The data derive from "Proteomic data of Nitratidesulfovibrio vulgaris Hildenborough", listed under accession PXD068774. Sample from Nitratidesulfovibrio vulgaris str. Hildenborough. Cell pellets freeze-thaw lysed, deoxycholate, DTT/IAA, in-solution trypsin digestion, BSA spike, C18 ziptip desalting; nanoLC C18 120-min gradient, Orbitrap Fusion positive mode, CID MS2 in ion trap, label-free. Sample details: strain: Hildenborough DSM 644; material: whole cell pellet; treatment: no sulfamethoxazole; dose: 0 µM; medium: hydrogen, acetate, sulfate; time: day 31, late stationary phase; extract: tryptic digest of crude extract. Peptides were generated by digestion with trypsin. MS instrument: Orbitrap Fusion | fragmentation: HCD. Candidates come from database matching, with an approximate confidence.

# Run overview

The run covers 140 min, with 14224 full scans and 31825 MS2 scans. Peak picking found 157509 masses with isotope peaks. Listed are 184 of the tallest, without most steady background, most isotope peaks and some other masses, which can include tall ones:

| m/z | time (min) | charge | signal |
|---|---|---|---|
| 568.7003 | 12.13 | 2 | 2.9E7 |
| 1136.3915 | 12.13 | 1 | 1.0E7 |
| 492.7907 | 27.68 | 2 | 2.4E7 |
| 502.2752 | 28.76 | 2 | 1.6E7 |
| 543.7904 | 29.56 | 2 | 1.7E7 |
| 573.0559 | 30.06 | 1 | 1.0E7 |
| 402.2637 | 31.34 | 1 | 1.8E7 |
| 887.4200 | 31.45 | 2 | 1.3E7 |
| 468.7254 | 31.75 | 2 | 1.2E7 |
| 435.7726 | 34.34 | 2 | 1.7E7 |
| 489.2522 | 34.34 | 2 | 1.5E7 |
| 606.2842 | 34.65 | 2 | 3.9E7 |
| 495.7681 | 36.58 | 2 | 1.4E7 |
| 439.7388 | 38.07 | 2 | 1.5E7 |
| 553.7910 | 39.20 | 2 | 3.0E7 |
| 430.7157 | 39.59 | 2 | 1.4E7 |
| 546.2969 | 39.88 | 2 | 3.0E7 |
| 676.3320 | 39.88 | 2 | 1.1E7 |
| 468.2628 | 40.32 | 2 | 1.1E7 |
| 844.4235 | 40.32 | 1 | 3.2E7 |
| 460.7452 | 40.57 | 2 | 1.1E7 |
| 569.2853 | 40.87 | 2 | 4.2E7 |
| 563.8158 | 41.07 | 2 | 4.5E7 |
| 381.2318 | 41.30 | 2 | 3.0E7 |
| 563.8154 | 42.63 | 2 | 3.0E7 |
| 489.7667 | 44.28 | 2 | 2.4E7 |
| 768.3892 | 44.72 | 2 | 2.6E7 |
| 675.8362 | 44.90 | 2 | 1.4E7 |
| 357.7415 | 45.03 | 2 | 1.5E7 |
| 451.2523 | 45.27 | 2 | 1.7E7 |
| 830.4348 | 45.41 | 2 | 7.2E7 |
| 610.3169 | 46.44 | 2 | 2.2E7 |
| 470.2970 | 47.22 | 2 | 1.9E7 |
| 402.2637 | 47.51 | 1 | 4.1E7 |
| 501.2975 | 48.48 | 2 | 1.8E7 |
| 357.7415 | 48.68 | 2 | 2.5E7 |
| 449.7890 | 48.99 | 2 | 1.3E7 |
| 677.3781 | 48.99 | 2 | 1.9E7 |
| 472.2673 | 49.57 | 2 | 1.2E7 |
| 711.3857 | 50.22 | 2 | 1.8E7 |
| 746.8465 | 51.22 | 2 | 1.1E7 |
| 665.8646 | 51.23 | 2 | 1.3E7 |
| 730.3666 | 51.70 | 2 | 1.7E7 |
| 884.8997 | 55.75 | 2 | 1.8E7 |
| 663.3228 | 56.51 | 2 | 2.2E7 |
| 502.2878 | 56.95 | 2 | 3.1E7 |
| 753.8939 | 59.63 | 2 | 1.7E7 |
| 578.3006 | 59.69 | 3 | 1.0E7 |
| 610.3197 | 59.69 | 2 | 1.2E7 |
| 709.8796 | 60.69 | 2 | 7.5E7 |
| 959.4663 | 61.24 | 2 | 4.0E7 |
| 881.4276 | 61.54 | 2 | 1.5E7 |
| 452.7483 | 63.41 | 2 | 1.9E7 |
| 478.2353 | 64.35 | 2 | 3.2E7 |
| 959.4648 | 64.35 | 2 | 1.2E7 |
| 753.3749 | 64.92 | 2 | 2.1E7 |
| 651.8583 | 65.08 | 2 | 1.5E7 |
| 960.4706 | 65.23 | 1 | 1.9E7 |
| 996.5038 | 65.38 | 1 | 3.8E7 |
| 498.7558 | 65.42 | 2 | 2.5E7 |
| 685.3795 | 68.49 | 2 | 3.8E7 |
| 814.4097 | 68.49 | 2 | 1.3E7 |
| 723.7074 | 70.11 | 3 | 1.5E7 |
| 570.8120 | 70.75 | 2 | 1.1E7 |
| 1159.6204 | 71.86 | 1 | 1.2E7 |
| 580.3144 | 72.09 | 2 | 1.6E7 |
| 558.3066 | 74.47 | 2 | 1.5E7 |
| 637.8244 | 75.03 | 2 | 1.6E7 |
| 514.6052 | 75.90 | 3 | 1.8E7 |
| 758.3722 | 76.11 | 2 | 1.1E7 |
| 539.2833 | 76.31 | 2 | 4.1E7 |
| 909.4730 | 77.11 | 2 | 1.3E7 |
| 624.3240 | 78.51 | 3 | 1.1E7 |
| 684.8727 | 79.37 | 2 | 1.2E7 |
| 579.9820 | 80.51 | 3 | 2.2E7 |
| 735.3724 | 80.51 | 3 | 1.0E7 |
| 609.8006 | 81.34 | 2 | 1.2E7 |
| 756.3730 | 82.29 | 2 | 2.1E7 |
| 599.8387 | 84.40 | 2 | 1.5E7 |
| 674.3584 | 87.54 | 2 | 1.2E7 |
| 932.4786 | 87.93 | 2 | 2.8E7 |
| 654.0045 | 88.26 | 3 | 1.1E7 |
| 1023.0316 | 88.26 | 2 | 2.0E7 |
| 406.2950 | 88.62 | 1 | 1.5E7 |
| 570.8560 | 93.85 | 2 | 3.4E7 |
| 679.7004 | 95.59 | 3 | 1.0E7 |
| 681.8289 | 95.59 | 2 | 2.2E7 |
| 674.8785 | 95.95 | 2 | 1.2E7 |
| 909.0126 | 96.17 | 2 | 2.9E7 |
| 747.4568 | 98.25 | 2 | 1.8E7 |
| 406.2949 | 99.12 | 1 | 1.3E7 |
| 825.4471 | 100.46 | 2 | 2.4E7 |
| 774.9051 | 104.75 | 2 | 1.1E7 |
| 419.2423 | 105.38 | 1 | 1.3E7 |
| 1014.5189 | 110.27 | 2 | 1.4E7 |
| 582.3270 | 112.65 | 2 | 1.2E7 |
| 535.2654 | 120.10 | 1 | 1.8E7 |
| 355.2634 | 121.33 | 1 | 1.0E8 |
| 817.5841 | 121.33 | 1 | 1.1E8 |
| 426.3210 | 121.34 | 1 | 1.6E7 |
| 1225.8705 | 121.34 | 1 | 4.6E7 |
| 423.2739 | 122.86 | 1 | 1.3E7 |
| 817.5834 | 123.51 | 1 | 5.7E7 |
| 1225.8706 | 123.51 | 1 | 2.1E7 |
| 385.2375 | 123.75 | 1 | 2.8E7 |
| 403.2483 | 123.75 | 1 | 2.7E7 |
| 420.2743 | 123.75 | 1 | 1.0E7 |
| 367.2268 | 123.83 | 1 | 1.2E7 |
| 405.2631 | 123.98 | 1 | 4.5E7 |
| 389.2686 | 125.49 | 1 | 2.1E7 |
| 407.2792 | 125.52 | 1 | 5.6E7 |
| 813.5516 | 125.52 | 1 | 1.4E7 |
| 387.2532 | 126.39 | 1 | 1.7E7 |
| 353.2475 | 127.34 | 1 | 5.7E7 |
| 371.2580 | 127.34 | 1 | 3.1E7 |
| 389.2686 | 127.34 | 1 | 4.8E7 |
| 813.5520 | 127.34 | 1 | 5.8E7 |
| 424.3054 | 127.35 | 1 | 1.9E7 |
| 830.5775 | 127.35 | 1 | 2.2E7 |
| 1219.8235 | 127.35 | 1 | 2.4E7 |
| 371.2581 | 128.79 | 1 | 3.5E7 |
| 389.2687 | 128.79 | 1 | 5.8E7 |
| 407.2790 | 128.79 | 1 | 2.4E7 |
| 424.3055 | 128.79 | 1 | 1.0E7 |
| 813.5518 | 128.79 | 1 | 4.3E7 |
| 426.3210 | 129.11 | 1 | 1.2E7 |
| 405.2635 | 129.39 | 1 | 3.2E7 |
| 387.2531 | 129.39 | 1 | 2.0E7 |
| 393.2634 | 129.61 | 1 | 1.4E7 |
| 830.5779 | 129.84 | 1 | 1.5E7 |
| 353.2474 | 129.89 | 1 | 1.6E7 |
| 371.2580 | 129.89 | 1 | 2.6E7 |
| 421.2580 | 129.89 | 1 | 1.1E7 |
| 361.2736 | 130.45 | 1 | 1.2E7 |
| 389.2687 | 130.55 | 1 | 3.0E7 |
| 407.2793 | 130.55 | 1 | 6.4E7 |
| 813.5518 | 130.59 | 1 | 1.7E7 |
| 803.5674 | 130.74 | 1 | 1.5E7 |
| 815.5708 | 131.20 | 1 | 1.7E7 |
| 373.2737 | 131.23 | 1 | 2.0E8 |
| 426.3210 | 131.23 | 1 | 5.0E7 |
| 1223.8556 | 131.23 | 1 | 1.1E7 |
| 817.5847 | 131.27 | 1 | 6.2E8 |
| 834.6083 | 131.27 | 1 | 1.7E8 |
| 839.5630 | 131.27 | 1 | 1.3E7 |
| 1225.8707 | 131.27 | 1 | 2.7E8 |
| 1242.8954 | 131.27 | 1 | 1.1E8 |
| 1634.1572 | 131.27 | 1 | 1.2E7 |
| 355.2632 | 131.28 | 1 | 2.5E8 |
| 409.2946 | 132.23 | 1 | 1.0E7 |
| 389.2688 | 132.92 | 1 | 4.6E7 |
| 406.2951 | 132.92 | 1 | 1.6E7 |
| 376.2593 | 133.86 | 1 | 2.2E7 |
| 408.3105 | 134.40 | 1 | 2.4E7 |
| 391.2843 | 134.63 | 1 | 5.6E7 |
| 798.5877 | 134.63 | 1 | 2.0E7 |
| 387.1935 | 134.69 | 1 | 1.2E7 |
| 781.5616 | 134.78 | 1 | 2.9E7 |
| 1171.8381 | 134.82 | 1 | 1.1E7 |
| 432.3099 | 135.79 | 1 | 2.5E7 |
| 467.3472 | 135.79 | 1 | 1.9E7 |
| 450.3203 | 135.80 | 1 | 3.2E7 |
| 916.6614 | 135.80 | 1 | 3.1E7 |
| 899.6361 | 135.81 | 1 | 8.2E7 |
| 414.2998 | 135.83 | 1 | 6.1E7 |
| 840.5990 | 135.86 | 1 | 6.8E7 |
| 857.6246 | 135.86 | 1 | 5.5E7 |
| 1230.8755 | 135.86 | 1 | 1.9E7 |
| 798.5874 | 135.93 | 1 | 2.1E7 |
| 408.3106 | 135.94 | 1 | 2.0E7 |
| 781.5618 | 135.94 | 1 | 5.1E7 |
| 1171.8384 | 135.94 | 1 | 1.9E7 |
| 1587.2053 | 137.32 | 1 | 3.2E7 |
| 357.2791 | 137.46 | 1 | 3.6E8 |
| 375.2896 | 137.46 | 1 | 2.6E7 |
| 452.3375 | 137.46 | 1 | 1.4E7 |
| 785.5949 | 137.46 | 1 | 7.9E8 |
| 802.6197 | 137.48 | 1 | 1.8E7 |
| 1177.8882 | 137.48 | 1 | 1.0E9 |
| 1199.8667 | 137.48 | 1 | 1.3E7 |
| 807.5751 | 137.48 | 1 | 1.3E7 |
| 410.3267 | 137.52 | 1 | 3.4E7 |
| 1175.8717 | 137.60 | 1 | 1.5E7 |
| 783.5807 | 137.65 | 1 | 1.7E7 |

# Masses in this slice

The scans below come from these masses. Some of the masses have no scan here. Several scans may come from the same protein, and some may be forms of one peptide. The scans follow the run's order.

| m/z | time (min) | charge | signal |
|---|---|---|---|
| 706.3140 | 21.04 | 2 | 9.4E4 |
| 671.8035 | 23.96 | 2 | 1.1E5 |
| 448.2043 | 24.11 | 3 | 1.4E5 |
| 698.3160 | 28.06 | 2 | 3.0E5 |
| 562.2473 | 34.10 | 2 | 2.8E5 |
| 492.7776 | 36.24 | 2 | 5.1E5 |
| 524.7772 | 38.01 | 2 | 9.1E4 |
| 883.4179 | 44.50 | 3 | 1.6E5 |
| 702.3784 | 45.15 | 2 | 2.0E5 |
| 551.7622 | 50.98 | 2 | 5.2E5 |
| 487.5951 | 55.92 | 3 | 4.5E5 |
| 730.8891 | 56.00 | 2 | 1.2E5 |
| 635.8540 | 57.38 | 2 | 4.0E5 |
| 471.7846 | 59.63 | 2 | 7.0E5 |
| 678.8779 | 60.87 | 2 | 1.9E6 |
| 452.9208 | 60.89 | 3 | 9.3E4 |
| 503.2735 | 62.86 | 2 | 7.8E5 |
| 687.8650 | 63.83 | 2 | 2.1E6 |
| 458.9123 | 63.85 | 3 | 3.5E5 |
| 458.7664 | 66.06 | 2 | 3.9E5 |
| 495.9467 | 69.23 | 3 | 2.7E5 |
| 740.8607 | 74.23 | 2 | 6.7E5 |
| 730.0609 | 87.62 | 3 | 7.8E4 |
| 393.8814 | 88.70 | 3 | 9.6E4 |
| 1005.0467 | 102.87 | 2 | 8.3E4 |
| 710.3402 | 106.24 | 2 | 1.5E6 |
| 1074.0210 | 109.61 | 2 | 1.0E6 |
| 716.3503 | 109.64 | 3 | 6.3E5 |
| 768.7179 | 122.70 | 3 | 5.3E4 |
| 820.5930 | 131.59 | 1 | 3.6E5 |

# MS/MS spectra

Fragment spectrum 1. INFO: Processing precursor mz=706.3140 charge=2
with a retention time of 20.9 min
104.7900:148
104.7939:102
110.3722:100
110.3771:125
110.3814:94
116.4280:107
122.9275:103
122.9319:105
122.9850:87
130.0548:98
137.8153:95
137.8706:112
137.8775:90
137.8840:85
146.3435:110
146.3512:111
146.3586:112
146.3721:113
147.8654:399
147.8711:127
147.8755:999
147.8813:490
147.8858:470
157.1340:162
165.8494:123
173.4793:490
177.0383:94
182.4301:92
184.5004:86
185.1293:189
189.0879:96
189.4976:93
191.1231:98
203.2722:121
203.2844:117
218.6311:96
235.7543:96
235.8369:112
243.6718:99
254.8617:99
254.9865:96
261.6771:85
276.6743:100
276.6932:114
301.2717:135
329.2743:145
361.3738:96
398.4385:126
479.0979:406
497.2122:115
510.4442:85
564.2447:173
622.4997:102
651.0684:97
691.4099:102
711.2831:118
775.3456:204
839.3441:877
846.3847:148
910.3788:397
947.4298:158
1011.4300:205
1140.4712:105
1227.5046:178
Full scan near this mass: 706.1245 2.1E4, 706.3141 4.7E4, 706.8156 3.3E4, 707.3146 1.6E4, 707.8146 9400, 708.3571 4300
Proposed peptide: IASETAGAM(ox)GEC(cam)AK, very strong
What each peak is: a2 (157.1340) | b2 (185.1293) | y10-H2O 2+ (497.2122) | y5 (564.2447) | y6 (711.2831) | y8-CH4SO (775.3456) | y8 (839.3441) | y9-CH4SO (846.3847) | y9 (910.3788) | y10-CH4SO (947.4298) | y10 (1011.4300) | y11 (1140.4712) | y12 (1227.5046)

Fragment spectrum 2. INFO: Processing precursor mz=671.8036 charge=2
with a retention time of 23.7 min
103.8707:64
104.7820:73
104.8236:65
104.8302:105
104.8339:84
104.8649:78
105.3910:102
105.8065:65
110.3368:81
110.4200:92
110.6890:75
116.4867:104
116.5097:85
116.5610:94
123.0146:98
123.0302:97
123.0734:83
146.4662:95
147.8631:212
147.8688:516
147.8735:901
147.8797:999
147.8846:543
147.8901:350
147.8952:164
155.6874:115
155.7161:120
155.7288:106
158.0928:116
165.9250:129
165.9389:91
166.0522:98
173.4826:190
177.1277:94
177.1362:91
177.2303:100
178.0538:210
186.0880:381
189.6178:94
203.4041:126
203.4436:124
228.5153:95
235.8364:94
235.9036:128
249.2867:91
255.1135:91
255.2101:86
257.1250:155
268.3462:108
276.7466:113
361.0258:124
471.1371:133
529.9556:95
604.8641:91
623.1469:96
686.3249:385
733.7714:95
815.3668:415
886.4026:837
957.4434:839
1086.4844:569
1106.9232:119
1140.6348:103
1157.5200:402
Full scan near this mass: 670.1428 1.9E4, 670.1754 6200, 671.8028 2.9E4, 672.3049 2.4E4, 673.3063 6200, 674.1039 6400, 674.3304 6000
Proposed peptide: NAAEAAESSEHAR, very strong
What each peak is: a2 (158.0928) | b2 (186.0880) | b3 (257.1250) | y6 (686.3249) | y7 (815.3668) | y8 (886.4026) | y9 (957.4434) | y10 (1086.4844) | y11 (1157.5200)

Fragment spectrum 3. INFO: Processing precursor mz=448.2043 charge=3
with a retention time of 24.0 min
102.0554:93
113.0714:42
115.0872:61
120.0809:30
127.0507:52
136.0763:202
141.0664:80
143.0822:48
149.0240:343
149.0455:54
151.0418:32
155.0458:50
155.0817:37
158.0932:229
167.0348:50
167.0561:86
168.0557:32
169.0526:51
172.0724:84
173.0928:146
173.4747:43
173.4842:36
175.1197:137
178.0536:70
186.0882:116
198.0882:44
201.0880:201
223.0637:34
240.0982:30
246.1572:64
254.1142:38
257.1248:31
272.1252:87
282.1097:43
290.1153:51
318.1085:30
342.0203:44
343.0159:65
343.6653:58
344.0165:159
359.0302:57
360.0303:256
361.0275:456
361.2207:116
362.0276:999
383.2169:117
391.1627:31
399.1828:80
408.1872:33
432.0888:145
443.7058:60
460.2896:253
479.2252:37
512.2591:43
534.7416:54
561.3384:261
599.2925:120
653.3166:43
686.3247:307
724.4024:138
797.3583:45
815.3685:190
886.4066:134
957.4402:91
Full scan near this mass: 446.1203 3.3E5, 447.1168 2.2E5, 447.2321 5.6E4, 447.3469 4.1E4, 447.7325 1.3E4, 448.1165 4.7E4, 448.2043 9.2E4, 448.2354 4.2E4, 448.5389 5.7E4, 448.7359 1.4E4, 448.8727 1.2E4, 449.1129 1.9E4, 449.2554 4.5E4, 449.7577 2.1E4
Same neutral mass as scan 2, in a different charge state and at about the same time. Shared peaks include scan 2's b2, b3, y6, y7, y8 and y9.
Proposed peptide: NAAEAAESSEHAR, very strong
What each peak is: Imm-E (102.0554) | a2 (158.0932) | y1 (175.1197) | b2 (186.0882) | b3-NH3 (240.0982) | y2 (246.1572) | internal-AAE-H2O (254.1142) | b3 (257.1248) | internal-AAE (272.1252) | y6 2+ (343.6653) | y3 (383.2169) | y7-H2O 2+ (399.1828) | y7 2+ (408.1872) | y8 2+ (443.7058) | y9 2+ (479.2252) | y4 (512.2591) | y10-H2O 2+ (534.7416) | y5 (599.2925) | y6 (686.3247) | y7-H2O (797.3583) | y7 (815.3685) | y8 (886.4066) | y9 (957.4402)

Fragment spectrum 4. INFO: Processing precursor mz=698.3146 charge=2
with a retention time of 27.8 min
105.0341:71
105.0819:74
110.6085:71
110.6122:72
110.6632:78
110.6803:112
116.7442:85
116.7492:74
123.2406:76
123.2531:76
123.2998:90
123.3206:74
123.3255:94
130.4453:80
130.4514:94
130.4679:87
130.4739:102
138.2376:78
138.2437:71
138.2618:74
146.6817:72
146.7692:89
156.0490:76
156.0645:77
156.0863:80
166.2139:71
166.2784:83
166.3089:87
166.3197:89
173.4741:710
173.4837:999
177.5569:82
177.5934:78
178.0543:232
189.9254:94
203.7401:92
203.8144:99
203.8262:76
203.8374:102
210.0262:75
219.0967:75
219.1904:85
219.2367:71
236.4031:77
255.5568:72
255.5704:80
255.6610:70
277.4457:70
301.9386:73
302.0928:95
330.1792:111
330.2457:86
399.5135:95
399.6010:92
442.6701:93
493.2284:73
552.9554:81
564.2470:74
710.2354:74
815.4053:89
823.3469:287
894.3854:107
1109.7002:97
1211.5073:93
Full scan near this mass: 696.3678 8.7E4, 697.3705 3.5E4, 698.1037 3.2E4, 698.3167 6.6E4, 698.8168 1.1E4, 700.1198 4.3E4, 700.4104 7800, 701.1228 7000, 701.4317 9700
Against scan 1, this peptide measures about 16.00 Da lighter. Recurring here: that scan's y5. Moved by the same mass: scan 1's y8 to 823.3469, y9 to 894.3854, y12 to 1211.5073.
Proposed peptide: IASETAGAMGEC(cam)AK, strong
What each peak is: y5 (564.2470) | y8 (823.3469) | y9 (894.3854) | y12 (1211.5073)

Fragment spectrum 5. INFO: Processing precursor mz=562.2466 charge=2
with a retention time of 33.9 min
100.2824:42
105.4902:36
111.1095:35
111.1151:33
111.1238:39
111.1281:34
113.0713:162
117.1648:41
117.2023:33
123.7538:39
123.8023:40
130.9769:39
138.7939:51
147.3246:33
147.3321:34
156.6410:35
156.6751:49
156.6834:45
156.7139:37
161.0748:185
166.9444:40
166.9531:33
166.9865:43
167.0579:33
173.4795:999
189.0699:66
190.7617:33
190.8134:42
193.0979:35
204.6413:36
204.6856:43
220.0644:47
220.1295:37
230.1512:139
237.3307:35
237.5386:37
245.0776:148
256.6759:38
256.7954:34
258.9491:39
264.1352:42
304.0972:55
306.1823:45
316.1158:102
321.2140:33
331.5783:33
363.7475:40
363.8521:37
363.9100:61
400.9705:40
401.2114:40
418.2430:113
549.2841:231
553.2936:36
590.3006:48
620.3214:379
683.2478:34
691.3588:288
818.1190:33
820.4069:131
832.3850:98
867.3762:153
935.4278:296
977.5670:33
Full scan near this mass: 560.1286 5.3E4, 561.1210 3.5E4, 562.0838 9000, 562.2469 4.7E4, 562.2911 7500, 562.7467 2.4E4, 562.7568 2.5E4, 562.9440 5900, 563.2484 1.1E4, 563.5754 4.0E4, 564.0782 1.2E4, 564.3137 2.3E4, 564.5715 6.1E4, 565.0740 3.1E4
Proposed peptide: GMDEAAMSVGR, very strong
What each peak is: a2 (161.0748) | b2 (189.0699) | b3 (304.0972) | internal-DEA (316.1158) | y4 (418.2430) | y5 (549.2841) | y6 (620.3214) | y7 (691.3588) | y8 (820.4069) | y9 (935.4278)

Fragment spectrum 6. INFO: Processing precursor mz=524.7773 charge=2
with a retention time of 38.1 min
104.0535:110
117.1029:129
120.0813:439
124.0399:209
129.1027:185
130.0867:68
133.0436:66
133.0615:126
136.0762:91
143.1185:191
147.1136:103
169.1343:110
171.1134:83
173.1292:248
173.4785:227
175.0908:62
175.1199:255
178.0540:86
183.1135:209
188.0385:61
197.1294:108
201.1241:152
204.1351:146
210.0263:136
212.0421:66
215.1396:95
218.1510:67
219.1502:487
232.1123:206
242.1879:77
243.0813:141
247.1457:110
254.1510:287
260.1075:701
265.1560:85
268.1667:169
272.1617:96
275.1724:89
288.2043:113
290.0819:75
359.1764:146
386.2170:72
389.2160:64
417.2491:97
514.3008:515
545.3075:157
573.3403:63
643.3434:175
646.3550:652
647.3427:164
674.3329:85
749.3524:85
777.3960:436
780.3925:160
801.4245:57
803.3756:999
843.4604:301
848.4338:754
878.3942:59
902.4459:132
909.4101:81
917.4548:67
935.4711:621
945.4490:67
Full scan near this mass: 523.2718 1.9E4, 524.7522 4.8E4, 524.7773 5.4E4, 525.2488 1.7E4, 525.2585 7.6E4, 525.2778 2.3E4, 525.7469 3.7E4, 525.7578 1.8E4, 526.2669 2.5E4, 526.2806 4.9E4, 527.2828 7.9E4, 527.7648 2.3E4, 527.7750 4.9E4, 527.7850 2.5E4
Proposed peptide: LSAMTQELR, very strong
What each peak is: Imm-M (104.0535) | a2 (173.1292) | y1 (175.1199) | b2-H2O (183.1135) | b2 (201.1241) | b3-H2O (254.1510) | b3 (272.1617) | y2 (288.2043) | y3 (417.2491) | y4 (545.3075) | y5 (646.3550) | y6 (777.3960) | y7 (848.4338) | y8-H2O (917.4548) | y8 (935.4711)

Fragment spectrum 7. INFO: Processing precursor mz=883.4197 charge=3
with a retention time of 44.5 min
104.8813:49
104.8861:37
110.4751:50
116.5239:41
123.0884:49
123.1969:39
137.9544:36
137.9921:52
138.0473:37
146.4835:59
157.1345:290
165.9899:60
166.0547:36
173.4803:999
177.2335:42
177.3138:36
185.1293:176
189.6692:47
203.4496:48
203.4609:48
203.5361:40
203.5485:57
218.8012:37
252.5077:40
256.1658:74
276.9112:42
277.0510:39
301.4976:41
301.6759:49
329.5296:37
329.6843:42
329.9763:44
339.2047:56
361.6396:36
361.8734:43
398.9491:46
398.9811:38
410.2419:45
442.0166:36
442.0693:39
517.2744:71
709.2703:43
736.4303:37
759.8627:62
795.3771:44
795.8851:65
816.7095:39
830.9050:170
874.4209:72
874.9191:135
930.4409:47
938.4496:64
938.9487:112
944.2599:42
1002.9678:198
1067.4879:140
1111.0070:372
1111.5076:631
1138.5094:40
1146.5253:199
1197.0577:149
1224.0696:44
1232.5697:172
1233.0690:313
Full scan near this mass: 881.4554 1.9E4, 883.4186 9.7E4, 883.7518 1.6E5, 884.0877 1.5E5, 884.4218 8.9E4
Proposed peptide: AIATASEEQSAASEQIN(deam)RGTDEVNR, moderate or AIATASEEQSAASEQ(deam)INRGTDEVNR, very weak
The site of the modification is ambiguous.
What each peak is, taking the likeliest candidate: a2 (157.1345) | b2 (185.1293) | b3 (256.1658) | b4-H2O (339.2047) | b5-H2O (410.2419) | y4 (517.2744) | y13 2+ (759.8627) | y14 2+ (795.3771) | y14 2+ isotope (795.8851) | y15 2+ (830.9050) | y16 2+ (874.4209) | y16 2+ isotope (874.9191) | y17 2+ (938.4496) | y17 2+ isotope (938.9487) | y18 2+ (1002.9678) | y19 2+ (1067.4879) | y20 2+ (1111.0070) | y20 2+ isotope (1111.5076) | y21 2+ (1146.5253) | y22 2+ (1197.0577) | y23-NH3 2+ (1224.0696) | y23 2+ (1232.5697) | y23 2+ isotope (1233.0690)

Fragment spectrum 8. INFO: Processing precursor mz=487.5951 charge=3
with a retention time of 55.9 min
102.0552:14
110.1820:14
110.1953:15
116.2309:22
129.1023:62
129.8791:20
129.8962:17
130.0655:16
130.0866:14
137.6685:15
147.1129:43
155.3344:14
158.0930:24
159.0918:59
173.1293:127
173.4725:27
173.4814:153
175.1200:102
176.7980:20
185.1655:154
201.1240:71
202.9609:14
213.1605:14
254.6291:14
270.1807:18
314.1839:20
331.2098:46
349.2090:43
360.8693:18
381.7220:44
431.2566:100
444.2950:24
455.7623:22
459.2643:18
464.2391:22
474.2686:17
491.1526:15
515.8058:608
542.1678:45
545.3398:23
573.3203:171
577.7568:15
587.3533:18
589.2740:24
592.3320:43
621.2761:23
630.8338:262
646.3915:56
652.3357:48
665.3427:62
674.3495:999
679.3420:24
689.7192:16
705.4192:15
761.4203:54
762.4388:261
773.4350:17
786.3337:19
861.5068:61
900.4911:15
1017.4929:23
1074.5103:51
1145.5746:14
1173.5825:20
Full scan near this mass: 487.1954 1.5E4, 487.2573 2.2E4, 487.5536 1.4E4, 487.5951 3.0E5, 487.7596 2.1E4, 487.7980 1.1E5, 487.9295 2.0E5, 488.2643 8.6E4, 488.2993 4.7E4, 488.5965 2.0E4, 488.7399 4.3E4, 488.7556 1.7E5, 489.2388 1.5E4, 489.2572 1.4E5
Proposed peptide: LSDDLRDTTLGVR, very strong
What each peak is: y1-NH3 (158.0930) | a2 (173.1293) | y1 (175.1200) | b2 (201.1240) | internal-LGV (270.1807) | y3-NH3 (314.1839) | y3 (331.2098) | y4 (444.2950) | y8 2+ (459.2643) | y9 2+ (515.8058) | y5 (545.3398) | y10 2+ (573.3203) | y11 2+ (630.8338) | y6 (646.3915) | y12-H2O 2+ (665.3427) | y12 2+ (674.3495) | y7 (761.4203) | y8-NH3 (900.4911) | b9 (1017.4929)

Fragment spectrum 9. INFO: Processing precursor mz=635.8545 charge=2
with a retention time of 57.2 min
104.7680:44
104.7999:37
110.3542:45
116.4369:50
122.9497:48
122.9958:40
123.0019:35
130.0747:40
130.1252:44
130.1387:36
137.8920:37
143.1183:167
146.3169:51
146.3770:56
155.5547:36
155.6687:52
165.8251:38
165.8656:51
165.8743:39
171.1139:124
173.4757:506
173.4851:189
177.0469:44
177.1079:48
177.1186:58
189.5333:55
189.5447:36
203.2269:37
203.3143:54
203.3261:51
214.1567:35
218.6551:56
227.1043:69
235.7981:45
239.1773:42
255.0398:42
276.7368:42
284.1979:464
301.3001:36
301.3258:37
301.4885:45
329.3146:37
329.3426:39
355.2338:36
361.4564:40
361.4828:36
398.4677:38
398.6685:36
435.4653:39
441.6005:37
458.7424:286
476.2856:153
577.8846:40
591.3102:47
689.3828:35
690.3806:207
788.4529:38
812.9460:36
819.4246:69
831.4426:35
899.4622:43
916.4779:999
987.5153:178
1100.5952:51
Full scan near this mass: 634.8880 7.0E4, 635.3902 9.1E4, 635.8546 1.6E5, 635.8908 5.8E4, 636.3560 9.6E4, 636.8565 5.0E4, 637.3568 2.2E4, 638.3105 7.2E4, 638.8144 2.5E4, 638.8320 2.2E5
Proposed peptide: GIIAPEVDLSTR, very strong
What each peak is: a2 (143.1183) | b2 (171.1139) | internal-PE (227.1043) | b3 (284.1979) | b4 (355.2338) | y8 2+ (458.7424) | y4 (476.2856) | y5 (591.3102) | y6 (690.3806) | y7 (819.4246) | y8 (916.4779) | y9 (987.5153) | y10 (1100.5952)

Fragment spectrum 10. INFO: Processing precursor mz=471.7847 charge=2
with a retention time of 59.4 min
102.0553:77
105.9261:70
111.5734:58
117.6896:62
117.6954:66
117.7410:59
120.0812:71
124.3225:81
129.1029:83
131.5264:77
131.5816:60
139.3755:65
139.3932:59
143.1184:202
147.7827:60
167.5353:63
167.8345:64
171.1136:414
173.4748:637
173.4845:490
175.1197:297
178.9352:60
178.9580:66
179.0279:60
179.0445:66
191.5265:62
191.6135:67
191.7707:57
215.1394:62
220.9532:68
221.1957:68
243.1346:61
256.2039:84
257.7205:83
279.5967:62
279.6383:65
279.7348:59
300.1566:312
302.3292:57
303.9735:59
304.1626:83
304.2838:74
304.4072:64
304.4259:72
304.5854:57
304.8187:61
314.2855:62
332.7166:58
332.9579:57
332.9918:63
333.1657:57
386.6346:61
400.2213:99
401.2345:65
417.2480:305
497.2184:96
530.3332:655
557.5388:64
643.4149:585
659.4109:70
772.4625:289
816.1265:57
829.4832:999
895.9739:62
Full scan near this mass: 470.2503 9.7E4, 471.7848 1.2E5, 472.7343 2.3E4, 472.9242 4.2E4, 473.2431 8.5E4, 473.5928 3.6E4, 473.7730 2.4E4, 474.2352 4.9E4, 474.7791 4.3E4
Proposed peptide: LGEILLER, very strong
What each peak is: Imm-E (102.0553) | a2 (143.1184) | b2 (171.1136) | y1 (175.1197) | internal-EI-CO (215.1394) | internal-EI (243.1346) | b3 (300.1566) | y2 (304.1626) | y3-NH3 (400.2213) | y3 (417.2480) | y4 (530.3332) | y5 (643.4149) | y6 (772.4625) | y7 (829.4832)

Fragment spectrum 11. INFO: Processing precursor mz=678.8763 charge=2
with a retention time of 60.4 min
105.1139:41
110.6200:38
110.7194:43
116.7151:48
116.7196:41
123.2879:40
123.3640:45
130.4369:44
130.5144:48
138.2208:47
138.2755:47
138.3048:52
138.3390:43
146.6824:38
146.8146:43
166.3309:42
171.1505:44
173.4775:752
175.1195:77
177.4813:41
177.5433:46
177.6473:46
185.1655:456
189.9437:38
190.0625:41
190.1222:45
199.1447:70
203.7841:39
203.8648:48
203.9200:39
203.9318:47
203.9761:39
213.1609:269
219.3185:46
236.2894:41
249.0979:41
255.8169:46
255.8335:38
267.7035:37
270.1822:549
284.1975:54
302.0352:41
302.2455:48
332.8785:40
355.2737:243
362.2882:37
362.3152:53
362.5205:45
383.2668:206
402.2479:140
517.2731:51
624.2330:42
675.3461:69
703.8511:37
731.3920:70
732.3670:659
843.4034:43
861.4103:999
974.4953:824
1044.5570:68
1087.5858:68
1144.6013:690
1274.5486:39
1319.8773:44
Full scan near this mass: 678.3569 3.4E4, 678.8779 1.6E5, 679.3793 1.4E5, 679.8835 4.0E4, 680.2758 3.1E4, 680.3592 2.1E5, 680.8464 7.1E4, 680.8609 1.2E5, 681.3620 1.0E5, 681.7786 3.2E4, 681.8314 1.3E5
Proposed peptide: IVGLIEGSADQVR, very strong
What each peak is: y1 (175.1195) | a2 (185.1655) | b2 (213.1609) | b3 (270.1822) | internal-GLI (284.1975) | a4 (355.2737) | b4 (383.2668) | y3 (402.2479) | y4 (517.2731) | y6 (675.3461) | y7 (732.3670) | y8-H2O (843.4034) | y8 (861.4103) | y9 (974.4953) | y10 (1087.5858) | y11 (1144.6013)

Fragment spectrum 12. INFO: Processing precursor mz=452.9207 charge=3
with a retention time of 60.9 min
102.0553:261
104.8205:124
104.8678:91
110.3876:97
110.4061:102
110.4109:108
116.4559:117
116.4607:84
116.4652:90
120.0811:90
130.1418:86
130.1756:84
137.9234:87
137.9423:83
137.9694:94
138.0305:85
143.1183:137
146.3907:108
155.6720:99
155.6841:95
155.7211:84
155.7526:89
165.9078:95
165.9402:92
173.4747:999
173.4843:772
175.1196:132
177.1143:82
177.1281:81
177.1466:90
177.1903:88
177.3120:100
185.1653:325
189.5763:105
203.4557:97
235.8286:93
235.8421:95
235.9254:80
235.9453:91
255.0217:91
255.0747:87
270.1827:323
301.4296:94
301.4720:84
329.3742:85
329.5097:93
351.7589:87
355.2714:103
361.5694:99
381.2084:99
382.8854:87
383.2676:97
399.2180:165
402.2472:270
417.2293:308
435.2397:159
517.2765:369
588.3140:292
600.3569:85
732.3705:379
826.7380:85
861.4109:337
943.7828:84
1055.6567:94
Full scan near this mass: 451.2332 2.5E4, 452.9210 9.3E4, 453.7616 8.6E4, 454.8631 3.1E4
Same neutral mass as scan 11, in a different charge state. Recurring here: scan 11's b3, b4, y1, y3, y4, y7 and y8.
Proposed peptide: IVGLIEGSADQVR, very strong
What each peak is: Imm-E (102.0553) | y1 (175.1196) | a2 (185.1653) | b3 (270.1827) | a4 (355.2714) | b4 (383.2676) | y3 (402.2472) | y4 (517.2765) | y5 (588.3140) | y7 (732.3705) | y8 (861.4109)

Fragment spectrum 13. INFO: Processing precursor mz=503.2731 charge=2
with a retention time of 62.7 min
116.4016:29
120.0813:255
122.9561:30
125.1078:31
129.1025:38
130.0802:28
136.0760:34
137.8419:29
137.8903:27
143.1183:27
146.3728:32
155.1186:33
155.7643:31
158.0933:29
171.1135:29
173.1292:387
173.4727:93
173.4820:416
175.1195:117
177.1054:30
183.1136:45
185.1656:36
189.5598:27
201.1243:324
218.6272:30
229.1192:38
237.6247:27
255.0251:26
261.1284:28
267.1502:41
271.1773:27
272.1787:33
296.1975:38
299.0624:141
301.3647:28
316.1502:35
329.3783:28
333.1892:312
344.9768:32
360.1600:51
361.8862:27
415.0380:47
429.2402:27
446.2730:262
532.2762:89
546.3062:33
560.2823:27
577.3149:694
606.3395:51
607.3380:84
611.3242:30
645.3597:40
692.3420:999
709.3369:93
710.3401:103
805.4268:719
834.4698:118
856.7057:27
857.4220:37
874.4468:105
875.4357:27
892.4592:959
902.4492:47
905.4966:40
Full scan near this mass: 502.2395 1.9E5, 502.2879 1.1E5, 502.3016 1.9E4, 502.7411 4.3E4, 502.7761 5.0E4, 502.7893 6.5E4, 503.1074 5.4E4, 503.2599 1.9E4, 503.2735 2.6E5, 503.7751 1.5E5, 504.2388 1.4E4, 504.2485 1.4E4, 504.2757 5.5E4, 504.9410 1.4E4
Proposed peptide: LSLDMLGTR, very strong
What each peak is: internal-LG-CO (143.1183) | y1-NH3 (158.0933) | internal-LG (171.1135) | a2 (173.1292) | y1 (175.1195) | b2-H2O (183.1136) | b2 (201.1243) | internal-LD (229.1192) | b3-H2O (296.1975) | internal-SLD (316.1502) | y3 (333.1892) | internal-LDM (360.1600) | b4 (429.2402) | y4 (446.2730) | b5 (560.2823) | y5 (577.3149) | y6 (692.3420) | y7 (805.4268) | y8-H2O (874.4468) | y8-NH3 (875.4357) | y8 (892.4592)

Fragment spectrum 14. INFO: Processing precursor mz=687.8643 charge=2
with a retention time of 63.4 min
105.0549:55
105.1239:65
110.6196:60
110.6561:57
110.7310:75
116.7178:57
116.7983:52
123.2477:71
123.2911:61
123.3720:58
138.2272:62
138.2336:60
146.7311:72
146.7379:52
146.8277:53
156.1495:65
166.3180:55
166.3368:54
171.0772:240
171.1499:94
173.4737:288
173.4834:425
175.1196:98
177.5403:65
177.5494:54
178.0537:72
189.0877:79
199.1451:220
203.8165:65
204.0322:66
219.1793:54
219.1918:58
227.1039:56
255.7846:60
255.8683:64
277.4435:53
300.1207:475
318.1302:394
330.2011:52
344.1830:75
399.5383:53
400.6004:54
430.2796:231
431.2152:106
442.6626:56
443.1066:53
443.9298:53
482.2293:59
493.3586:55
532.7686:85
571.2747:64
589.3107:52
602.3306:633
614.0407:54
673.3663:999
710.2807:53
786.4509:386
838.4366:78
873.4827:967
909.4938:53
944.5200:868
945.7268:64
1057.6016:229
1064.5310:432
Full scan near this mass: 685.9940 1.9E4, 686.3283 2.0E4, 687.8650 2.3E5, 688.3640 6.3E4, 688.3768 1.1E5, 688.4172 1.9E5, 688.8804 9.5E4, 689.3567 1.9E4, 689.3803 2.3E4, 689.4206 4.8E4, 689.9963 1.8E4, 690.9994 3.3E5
Proposed peptide: STELASIAGDALAR, very strong
What each peak is: b2-H2O (171.0772) | y1 (175.1196) | b2 (189.0877) | b3-H2O (300.1207) | b3 (318.1302) | internal-TEL (344.1830) | y4 (430.2796) | b4 (431.2152) | b6-H2O (571.2747) | y6 (602.3306) | y7 (673.3663) | y8 (786.4509) | y9 (873.4827) | y10 (944.5200) | y11 (1057.6016)

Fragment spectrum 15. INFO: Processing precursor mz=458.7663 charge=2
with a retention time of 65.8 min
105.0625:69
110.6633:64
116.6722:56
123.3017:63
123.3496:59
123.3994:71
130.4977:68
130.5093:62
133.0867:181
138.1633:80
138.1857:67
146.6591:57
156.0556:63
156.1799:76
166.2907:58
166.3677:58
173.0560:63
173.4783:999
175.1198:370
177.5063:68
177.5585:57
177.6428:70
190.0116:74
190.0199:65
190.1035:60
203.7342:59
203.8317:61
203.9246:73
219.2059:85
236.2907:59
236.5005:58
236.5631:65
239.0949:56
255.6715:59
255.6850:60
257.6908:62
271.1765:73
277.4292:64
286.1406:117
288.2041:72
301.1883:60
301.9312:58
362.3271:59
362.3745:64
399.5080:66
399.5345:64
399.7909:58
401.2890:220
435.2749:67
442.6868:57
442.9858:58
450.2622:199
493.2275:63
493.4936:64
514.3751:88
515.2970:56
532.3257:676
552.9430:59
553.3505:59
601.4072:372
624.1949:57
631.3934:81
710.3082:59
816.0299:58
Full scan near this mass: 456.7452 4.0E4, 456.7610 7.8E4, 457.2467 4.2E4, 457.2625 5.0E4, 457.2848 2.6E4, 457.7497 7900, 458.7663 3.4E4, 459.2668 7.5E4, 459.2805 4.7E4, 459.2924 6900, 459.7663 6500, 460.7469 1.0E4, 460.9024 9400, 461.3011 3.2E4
Proposed peptide: GDIVPFIR, very strong
What each peak is: b2 (173.0560) | y1 (175.1198) | y2-NH3 (271.1765) | b3 (286.1406) | y2 (288.2041) | y3 (435.2749) | y4-NH3 (515.2970) | y4 (532.3257) | y5 (631.3934)

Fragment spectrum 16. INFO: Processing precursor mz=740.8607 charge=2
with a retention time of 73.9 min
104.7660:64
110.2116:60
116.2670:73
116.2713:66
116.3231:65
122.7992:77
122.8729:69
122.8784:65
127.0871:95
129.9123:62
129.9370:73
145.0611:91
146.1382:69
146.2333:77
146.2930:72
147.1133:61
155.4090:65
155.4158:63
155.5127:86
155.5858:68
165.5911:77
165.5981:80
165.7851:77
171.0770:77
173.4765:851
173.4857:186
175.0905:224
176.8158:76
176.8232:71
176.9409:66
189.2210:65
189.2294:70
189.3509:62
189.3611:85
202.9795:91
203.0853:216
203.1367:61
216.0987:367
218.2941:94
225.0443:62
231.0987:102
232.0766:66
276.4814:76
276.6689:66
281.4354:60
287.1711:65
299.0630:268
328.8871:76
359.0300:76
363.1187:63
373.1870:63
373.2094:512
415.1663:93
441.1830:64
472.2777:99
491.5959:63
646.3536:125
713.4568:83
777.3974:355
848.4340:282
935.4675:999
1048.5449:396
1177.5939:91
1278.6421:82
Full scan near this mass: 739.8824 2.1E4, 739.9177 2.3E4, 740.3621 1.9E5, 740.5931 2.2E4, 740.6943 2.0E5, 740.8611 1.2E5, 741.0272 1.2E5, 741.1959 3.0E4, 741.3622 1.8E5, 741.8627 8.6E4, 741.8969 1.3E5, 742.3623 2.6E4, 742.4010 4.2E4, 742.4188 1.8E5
Compared with scan 6, this peptide measures about 432.17 Da heavier. Recurring here: that scan's y5, y6, y7 and y8.
Proposed peptide: AMTELSAMTQELR, very strong
What each peak is: a2 (175.0905) | b2 (203.0853) | b4-H2O (415.1663) | y5 (646.3536) | y6 (777.3974) | y7 (848.4340) | y8 (935.4675) | y9 (1048.5449) | y10 (1177.5939) | y11 (1278.6421)

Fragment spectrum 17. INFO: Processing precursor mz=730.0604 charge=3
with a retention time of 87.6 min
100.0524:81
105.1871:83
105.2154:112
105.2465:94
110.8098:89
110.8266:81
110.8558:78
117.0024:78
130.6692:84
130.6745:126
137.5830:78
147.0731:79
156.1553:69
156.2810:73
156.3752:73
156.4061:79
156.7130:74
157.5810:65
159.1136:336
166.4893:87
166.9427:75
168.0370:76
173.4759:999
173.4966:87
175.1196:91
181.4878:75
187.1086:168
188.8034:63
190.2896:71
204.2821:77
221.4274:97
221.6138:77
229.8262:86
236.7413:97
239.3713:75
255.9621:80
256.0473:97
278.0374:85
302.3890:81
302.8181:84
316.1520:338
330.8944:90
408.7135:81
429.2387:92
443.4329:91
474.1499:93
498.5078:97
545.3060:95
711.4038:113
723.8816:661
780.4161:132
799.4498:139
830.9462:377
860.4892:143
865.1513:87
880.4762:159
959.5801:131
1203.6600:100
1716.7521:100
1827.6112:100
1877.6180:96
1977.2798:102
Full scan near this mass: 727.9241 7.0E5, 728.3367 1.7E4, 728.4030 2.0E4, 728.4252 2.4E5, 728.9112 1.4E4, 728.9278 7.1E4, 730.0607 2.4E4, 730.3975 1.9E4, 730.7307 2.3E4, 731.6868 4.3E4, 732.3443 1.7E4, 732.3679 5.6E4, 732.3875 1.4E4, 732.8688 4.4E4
Proposed peptide: SVELVTLGGETELDKTVIER, very strong
What each peak is: a2 (159.1136) | y1 (175.1196) | b2 (187.1086) | b3 (316.1520) | b4 (429.2387) | y13 2+ (723.8816) | y14 2+ (780.4161) | b8 (799.4498) | y15 2+ (830.9462) | y7 (860.4892) | y16 2+ (880.4762) | y10 (1203.6600)

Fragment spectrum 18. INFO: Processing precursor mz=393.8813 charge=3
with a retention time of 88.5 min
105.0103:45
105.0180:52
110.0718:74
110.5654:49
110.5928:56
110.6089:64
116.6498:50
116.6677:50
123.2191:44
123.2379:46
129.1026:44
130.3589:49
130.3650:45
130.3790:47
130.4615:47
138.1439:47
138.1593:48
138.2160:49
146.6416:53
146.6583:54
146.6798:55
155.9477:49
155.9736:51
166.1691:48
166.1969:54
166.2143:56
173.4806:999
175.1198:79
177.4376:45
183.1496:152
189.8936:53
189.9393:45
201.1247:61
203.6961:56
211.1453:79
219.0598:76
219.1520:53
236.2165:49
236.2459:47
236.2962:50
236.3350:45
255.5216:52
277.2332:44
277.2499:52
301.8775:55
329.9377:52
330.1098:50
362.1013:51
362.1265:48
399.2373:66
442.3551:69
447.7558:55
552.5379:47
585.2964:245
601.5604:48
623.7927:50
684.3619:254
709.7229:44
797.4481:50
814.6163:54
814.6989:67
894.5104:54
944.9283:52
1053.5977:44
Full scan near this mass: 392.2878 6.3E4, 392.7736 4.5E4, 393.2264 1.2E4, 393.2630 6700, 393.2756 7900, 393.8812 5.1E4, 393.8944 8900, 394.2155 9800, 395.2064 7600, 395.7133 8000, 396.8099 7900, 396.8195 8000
Proposed peptide: LGDPLVHC(cam)LR, very strong
What each peak is: Imm-H (110.0718) | y1 (175.1198) | y7 2+ (447.7558) | y4 (585.2964) | y5 (684.3619) | y6 (797.4481) | y7 (894.5104)

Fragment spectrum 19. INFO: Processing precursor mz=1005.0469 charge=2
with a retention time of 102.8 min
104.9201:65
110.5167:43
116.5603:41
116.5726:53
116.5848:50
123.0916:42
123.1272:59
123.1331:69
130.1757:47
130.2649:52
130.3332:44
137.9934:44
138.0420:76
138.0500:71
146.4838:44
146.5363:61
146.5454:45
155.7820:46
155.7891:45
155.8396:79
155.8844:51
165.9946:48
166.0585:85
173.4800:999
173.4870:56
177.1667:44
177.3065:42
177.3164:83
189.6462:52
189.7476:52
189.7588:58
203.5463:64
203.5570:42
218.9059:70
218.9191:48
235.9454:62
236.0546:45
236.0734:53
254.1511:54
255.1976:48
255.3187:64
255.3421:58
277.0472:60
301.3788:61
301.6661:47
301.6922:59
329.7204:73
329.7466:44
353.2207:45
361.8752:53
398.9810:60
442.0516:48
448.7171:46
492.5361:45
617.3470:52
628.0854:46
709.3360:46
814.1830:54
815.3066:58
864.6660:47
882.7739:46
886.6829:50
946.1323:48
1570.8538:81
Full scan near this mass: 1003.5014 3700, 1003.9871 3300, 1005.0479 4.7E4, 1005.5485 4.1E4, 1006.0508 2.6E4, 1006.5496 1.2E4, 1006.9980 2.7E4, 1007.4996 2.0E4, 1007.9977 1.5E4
Proposed peptide: VPGVSPGMEQLVVVNALGSR, weak
What each peak is: b3 (254.1511) | b4 (353.2207) | y6 (617.3470)

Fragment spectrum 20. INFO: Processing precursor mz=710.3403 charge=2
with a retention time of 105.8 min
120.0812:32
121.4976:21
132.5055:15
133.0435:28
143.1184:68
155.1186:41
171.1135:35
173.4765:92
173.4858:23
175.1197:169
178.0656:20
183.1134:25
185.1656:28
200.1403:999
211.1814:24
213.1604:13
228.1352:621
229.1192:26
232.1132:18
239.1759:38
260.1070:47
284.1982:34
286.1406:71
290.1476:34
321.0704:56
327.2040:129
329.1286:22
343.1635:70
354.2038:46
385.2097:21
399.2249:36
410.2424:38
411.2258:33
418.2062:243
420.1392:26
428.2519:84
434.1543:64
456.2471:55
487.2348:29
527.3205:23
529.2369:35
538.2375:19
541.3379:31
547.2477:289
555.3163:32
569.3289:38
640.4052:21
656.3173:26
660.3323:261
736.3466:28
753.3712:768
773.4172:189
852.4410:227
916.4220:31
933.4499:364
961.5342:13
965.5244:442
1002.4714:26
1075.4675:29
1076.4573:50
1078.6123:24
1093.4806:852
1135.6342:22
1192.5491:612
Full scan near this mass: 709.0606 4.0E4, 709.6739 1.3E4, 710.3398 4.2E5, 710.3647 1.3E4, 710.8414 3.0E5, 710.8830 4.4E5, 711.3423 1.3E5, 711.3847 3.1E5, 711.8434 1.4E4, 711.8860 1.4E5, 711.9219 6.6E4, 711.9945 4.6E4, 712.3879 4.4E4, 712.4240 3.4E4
Proposed peptide: unidentified
Part of the spectrum fits: GLDGILVPGGFGYR [z=2] - b2 (171.1135) | y1 (175.1197) | b3 (286.1406) | b4 (343.1635) | b5 (456.2471) | b6 (569.3289) | y6 (656.3173) | y7 (753.3712) | y8 (852.4410) | y9 (965.5244)

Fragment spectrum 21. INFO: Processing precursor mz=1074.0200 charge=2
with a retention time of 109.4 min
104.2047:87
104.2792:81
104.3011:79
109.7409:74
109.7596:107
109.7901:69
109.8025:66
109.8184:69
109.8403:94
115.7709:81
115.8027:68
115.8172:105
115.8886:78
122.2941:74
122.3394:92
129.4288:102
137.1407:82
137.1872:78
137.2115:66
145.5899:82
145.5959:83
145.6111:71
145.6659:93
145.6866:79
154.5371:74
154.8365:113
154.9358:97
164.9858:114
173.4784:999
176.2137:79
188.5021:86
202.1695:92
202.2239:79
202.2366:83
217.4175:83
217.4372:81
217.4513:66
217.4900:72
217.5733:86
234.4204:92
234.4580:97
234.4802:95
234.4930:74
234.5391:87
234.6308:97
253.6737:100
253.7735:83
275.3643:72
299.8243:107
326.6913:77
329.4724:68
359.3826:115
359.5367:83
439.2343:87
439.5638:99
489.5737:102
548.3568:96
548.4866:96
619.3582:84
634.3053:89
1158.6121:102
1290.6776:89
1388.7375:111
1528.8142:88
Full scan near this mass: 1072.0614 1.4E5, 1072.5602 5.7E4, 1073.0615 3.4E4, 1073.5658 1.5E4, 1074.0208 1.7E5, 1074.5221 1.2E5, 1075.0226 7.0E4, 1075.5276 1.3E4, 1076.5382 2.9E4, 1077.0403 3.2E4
Proposed peptide: EADEGASVVGSVVEAISDVDAK, weak
What each peak is: y6 (634.3053) | y14 (1388.7375)

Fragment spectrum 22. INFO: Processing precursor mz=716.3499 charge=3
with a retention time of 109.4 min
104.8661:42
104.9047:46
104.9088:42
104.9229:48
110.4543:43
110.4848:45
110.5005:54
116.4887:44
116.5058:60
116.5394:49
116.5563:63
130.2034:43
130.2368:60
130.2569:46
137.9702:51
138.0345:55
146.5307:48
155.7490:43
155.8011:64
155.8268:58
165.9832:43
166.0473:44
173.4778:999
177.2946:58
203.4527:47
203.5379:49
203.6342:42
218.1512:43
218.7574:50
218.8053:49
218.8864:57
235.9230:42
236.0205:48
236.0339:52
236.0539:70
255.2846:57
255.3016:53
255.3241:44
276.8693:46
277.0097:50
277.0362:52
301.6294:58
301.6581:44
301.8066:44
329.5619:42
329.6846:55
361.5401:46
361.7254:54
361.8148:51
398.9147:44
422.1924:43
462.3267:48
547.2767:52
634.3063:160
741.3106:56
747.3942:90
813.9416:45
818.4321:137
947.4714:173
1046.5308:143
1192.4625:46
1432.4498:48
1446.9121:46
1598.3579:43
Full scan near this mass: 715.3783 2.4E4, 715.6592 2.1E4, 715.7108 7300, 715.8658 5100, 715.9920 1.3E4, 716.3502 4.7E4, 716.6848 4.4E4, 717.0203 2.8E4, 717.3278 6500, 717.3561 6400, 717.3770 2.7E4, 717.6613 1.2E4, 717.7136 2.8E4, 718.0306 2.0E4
Proposed peptide: EADEGASVVGSVVEAISDVDAK, strong
What each peak is: y2 (218.1512) | y5 (547.2767) | y6 (634.3063) | b8-H2O (741.3106) | y7 (747.3942) | y8 (818.4321) | y9 (947.4714) | y10 (1046.5308)

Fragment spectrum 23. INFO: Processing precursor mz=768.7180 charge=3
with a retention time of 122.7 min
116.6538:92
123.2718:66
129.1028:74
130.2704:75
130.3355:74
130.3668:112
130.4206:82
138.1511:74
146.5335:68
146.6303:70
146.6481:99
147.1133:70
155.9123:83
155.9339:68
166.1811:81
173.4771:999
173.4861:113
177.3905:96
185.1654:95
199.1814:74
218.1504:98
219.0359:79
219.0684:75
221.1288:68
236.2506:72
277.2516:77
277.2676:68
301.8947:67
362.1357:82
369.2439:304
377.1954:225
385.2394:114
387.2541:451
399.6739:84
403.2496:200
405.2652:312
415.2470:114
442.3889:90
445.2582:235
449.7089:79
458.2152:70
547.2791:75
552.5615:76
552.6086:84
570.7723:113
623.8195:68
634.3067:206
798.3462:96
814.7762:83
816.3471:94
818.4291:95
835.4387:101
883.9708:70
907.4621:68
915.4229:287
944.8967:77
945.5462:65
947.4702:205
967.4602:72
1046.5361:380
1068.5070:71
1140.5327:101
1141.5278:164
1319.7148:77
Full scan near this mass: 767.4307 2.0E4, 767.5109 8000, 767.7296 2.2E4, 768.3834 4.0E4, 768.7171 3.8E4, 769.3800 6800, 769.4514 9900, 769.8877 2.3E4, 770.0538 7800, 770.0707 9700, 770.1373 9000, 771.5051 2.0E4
Proposed peptide: READEGASVVGSVVEAISDVDAK as its M+1 isotope, strong
What each peak is: y1-H2O (129.1028) | y1 (147.1133) | y2 (218.1504) | b8-H2O 2+ (399.6739) | b9 2+ (458.2152) | y5 (547.2791) | b12-H2O 2+ (570.7723) | y6 (634.3067) | b8-H2O (798.3462) | b8 (816.3471) | y8 (818.4291) | b17 2+ (835.4387) | y19-H2O 2+ (907.4621) | b9 (915.4229) | y9 (947.4702) | y10 (1046.5361) | b12-H2O (1140.5327) | b12-NH3 (1141.5278)

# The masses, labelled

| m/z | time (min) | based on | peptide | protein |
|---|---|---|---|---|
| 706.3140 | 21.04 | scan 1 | IASETAGAM(ox)GEC(cam)AK | Methyl-accepting chemotaxis protein (Q72EH0) |
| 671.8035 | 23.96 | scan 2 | NAAEAAESSEHAR | Methyl-accepting chemotaxis protein (Q72EH0) |
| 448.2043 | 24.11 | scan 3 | NAAEAAESSEHAR | Methyl-accepting chemotaxis protein (Q72EH0) |
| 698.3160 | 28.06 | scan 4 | IASETAGAMGEC(cam)AK | Methyl-accepting chemotaxis protein (Q72EH0) |
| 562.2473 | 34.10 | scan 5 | GMDEAAMSVGR | Methyl-accepting chemotaxis protein (Q72EH0) |
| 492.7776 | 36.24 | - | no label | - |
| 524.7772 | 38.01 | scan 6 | LSAMTQELR | Methyl-accepting chemotaxis protein (Q72EH0) |
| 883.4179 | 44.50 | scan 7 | AIATASEEQSAASEQIN(deam)RGTDEVNR (site uncertain) | Methyl-accepting chemotaxis protein (Q72EH0) |
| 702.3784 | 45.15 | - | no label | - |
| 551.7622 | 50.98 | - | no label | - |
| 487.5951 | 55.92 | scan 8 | LSDDLRDTTLGVR | cheA-1 |
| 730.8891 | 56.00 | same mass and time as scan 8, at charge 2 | LSDDLRDTTLGVR | cheA-1 |
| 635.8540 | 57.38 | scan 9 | GIIAPEVDLSTR | cheA-1 |
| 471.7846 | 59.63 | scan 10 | LGEILLER | cheA-1 |
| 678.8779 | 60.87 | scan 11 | IVGLIEGSADQVR | Methyl-accepting chemotaxis protein (Q72EH0) |
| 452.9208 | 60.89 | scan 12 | IVGLIEGSADQVR | Methyl-accepting chemotaxis protein (Q72EH0) |
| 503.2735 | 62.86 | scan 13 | LSLDMLGTR | Methyl-accepting chemotaxis protein (Q72EH0) |
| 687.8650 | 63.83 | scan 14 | STELASIAGDALAR | Methyl-accepting chemotaxis protein (Q72EH0) |
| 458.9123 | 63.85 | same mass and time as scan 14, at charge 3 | STELASIAGDALAR | Methyl-accepting chemotaxis protein (Q72EH0) |
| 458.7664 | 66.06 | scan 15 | GDIVPFIR | cheA-1 |
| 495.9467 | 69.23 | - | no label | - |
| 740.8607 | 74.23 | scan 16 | AMTELSAMTQELR | Methyl-accepting chemotaxis protein (Q72EH0) |
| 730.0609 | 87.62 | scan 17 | SVELVTLGGETELDKTVIER | cheA-1 |
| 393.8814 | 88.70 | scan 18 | LGDPLVHC(cam)LR | cheA-1 |
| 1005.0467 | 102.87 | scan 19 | VPGVSPGMEQLVVVNALGSR (uncertain) | cheA-1, if the peptide is right |
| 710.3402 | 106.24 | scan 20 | no label | - |
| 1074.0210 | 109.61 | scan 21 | EADEGASVVGSVVEAISDVDAK (uncertain) | Methyl-accepting chemotaxis protein (Q72EH0), if the peptide is right |
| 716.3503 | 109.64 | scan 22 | EADEGASVVGSVVEAISDVDAK | Methyl-accepting chemotaxis protein (Q72EH0) |
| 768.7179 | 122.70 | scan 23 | READEGASVVGSVVEAISDVDAK as its M+1 isotope | Methyl-accepting chemotaxis protein (Q72EH0) |
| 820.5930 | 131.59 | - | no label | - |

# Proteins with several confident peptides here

- Scans 1, 2, 3, 4, 5, 6, 7, 11, 12, 13, 14, 16, 22 and 23: 11 peptides of Methyl-accepting chemotaxis protein (DVU_0608, Q72EH0). These scans cover residues 453-488, 494-502 and 579-668 of its 677 residues. Scan 21 may belong here too.
- Scans 8, 9, 10, 15, 17 and 18: 6 peptides of Chemotaxis protein CheA (cheA-1, Q72BP0). These scans cover residues 254-261, 375-387, 412-441, 500-511 and 617-624 of its 708 residues. Scan 19 may belong here too.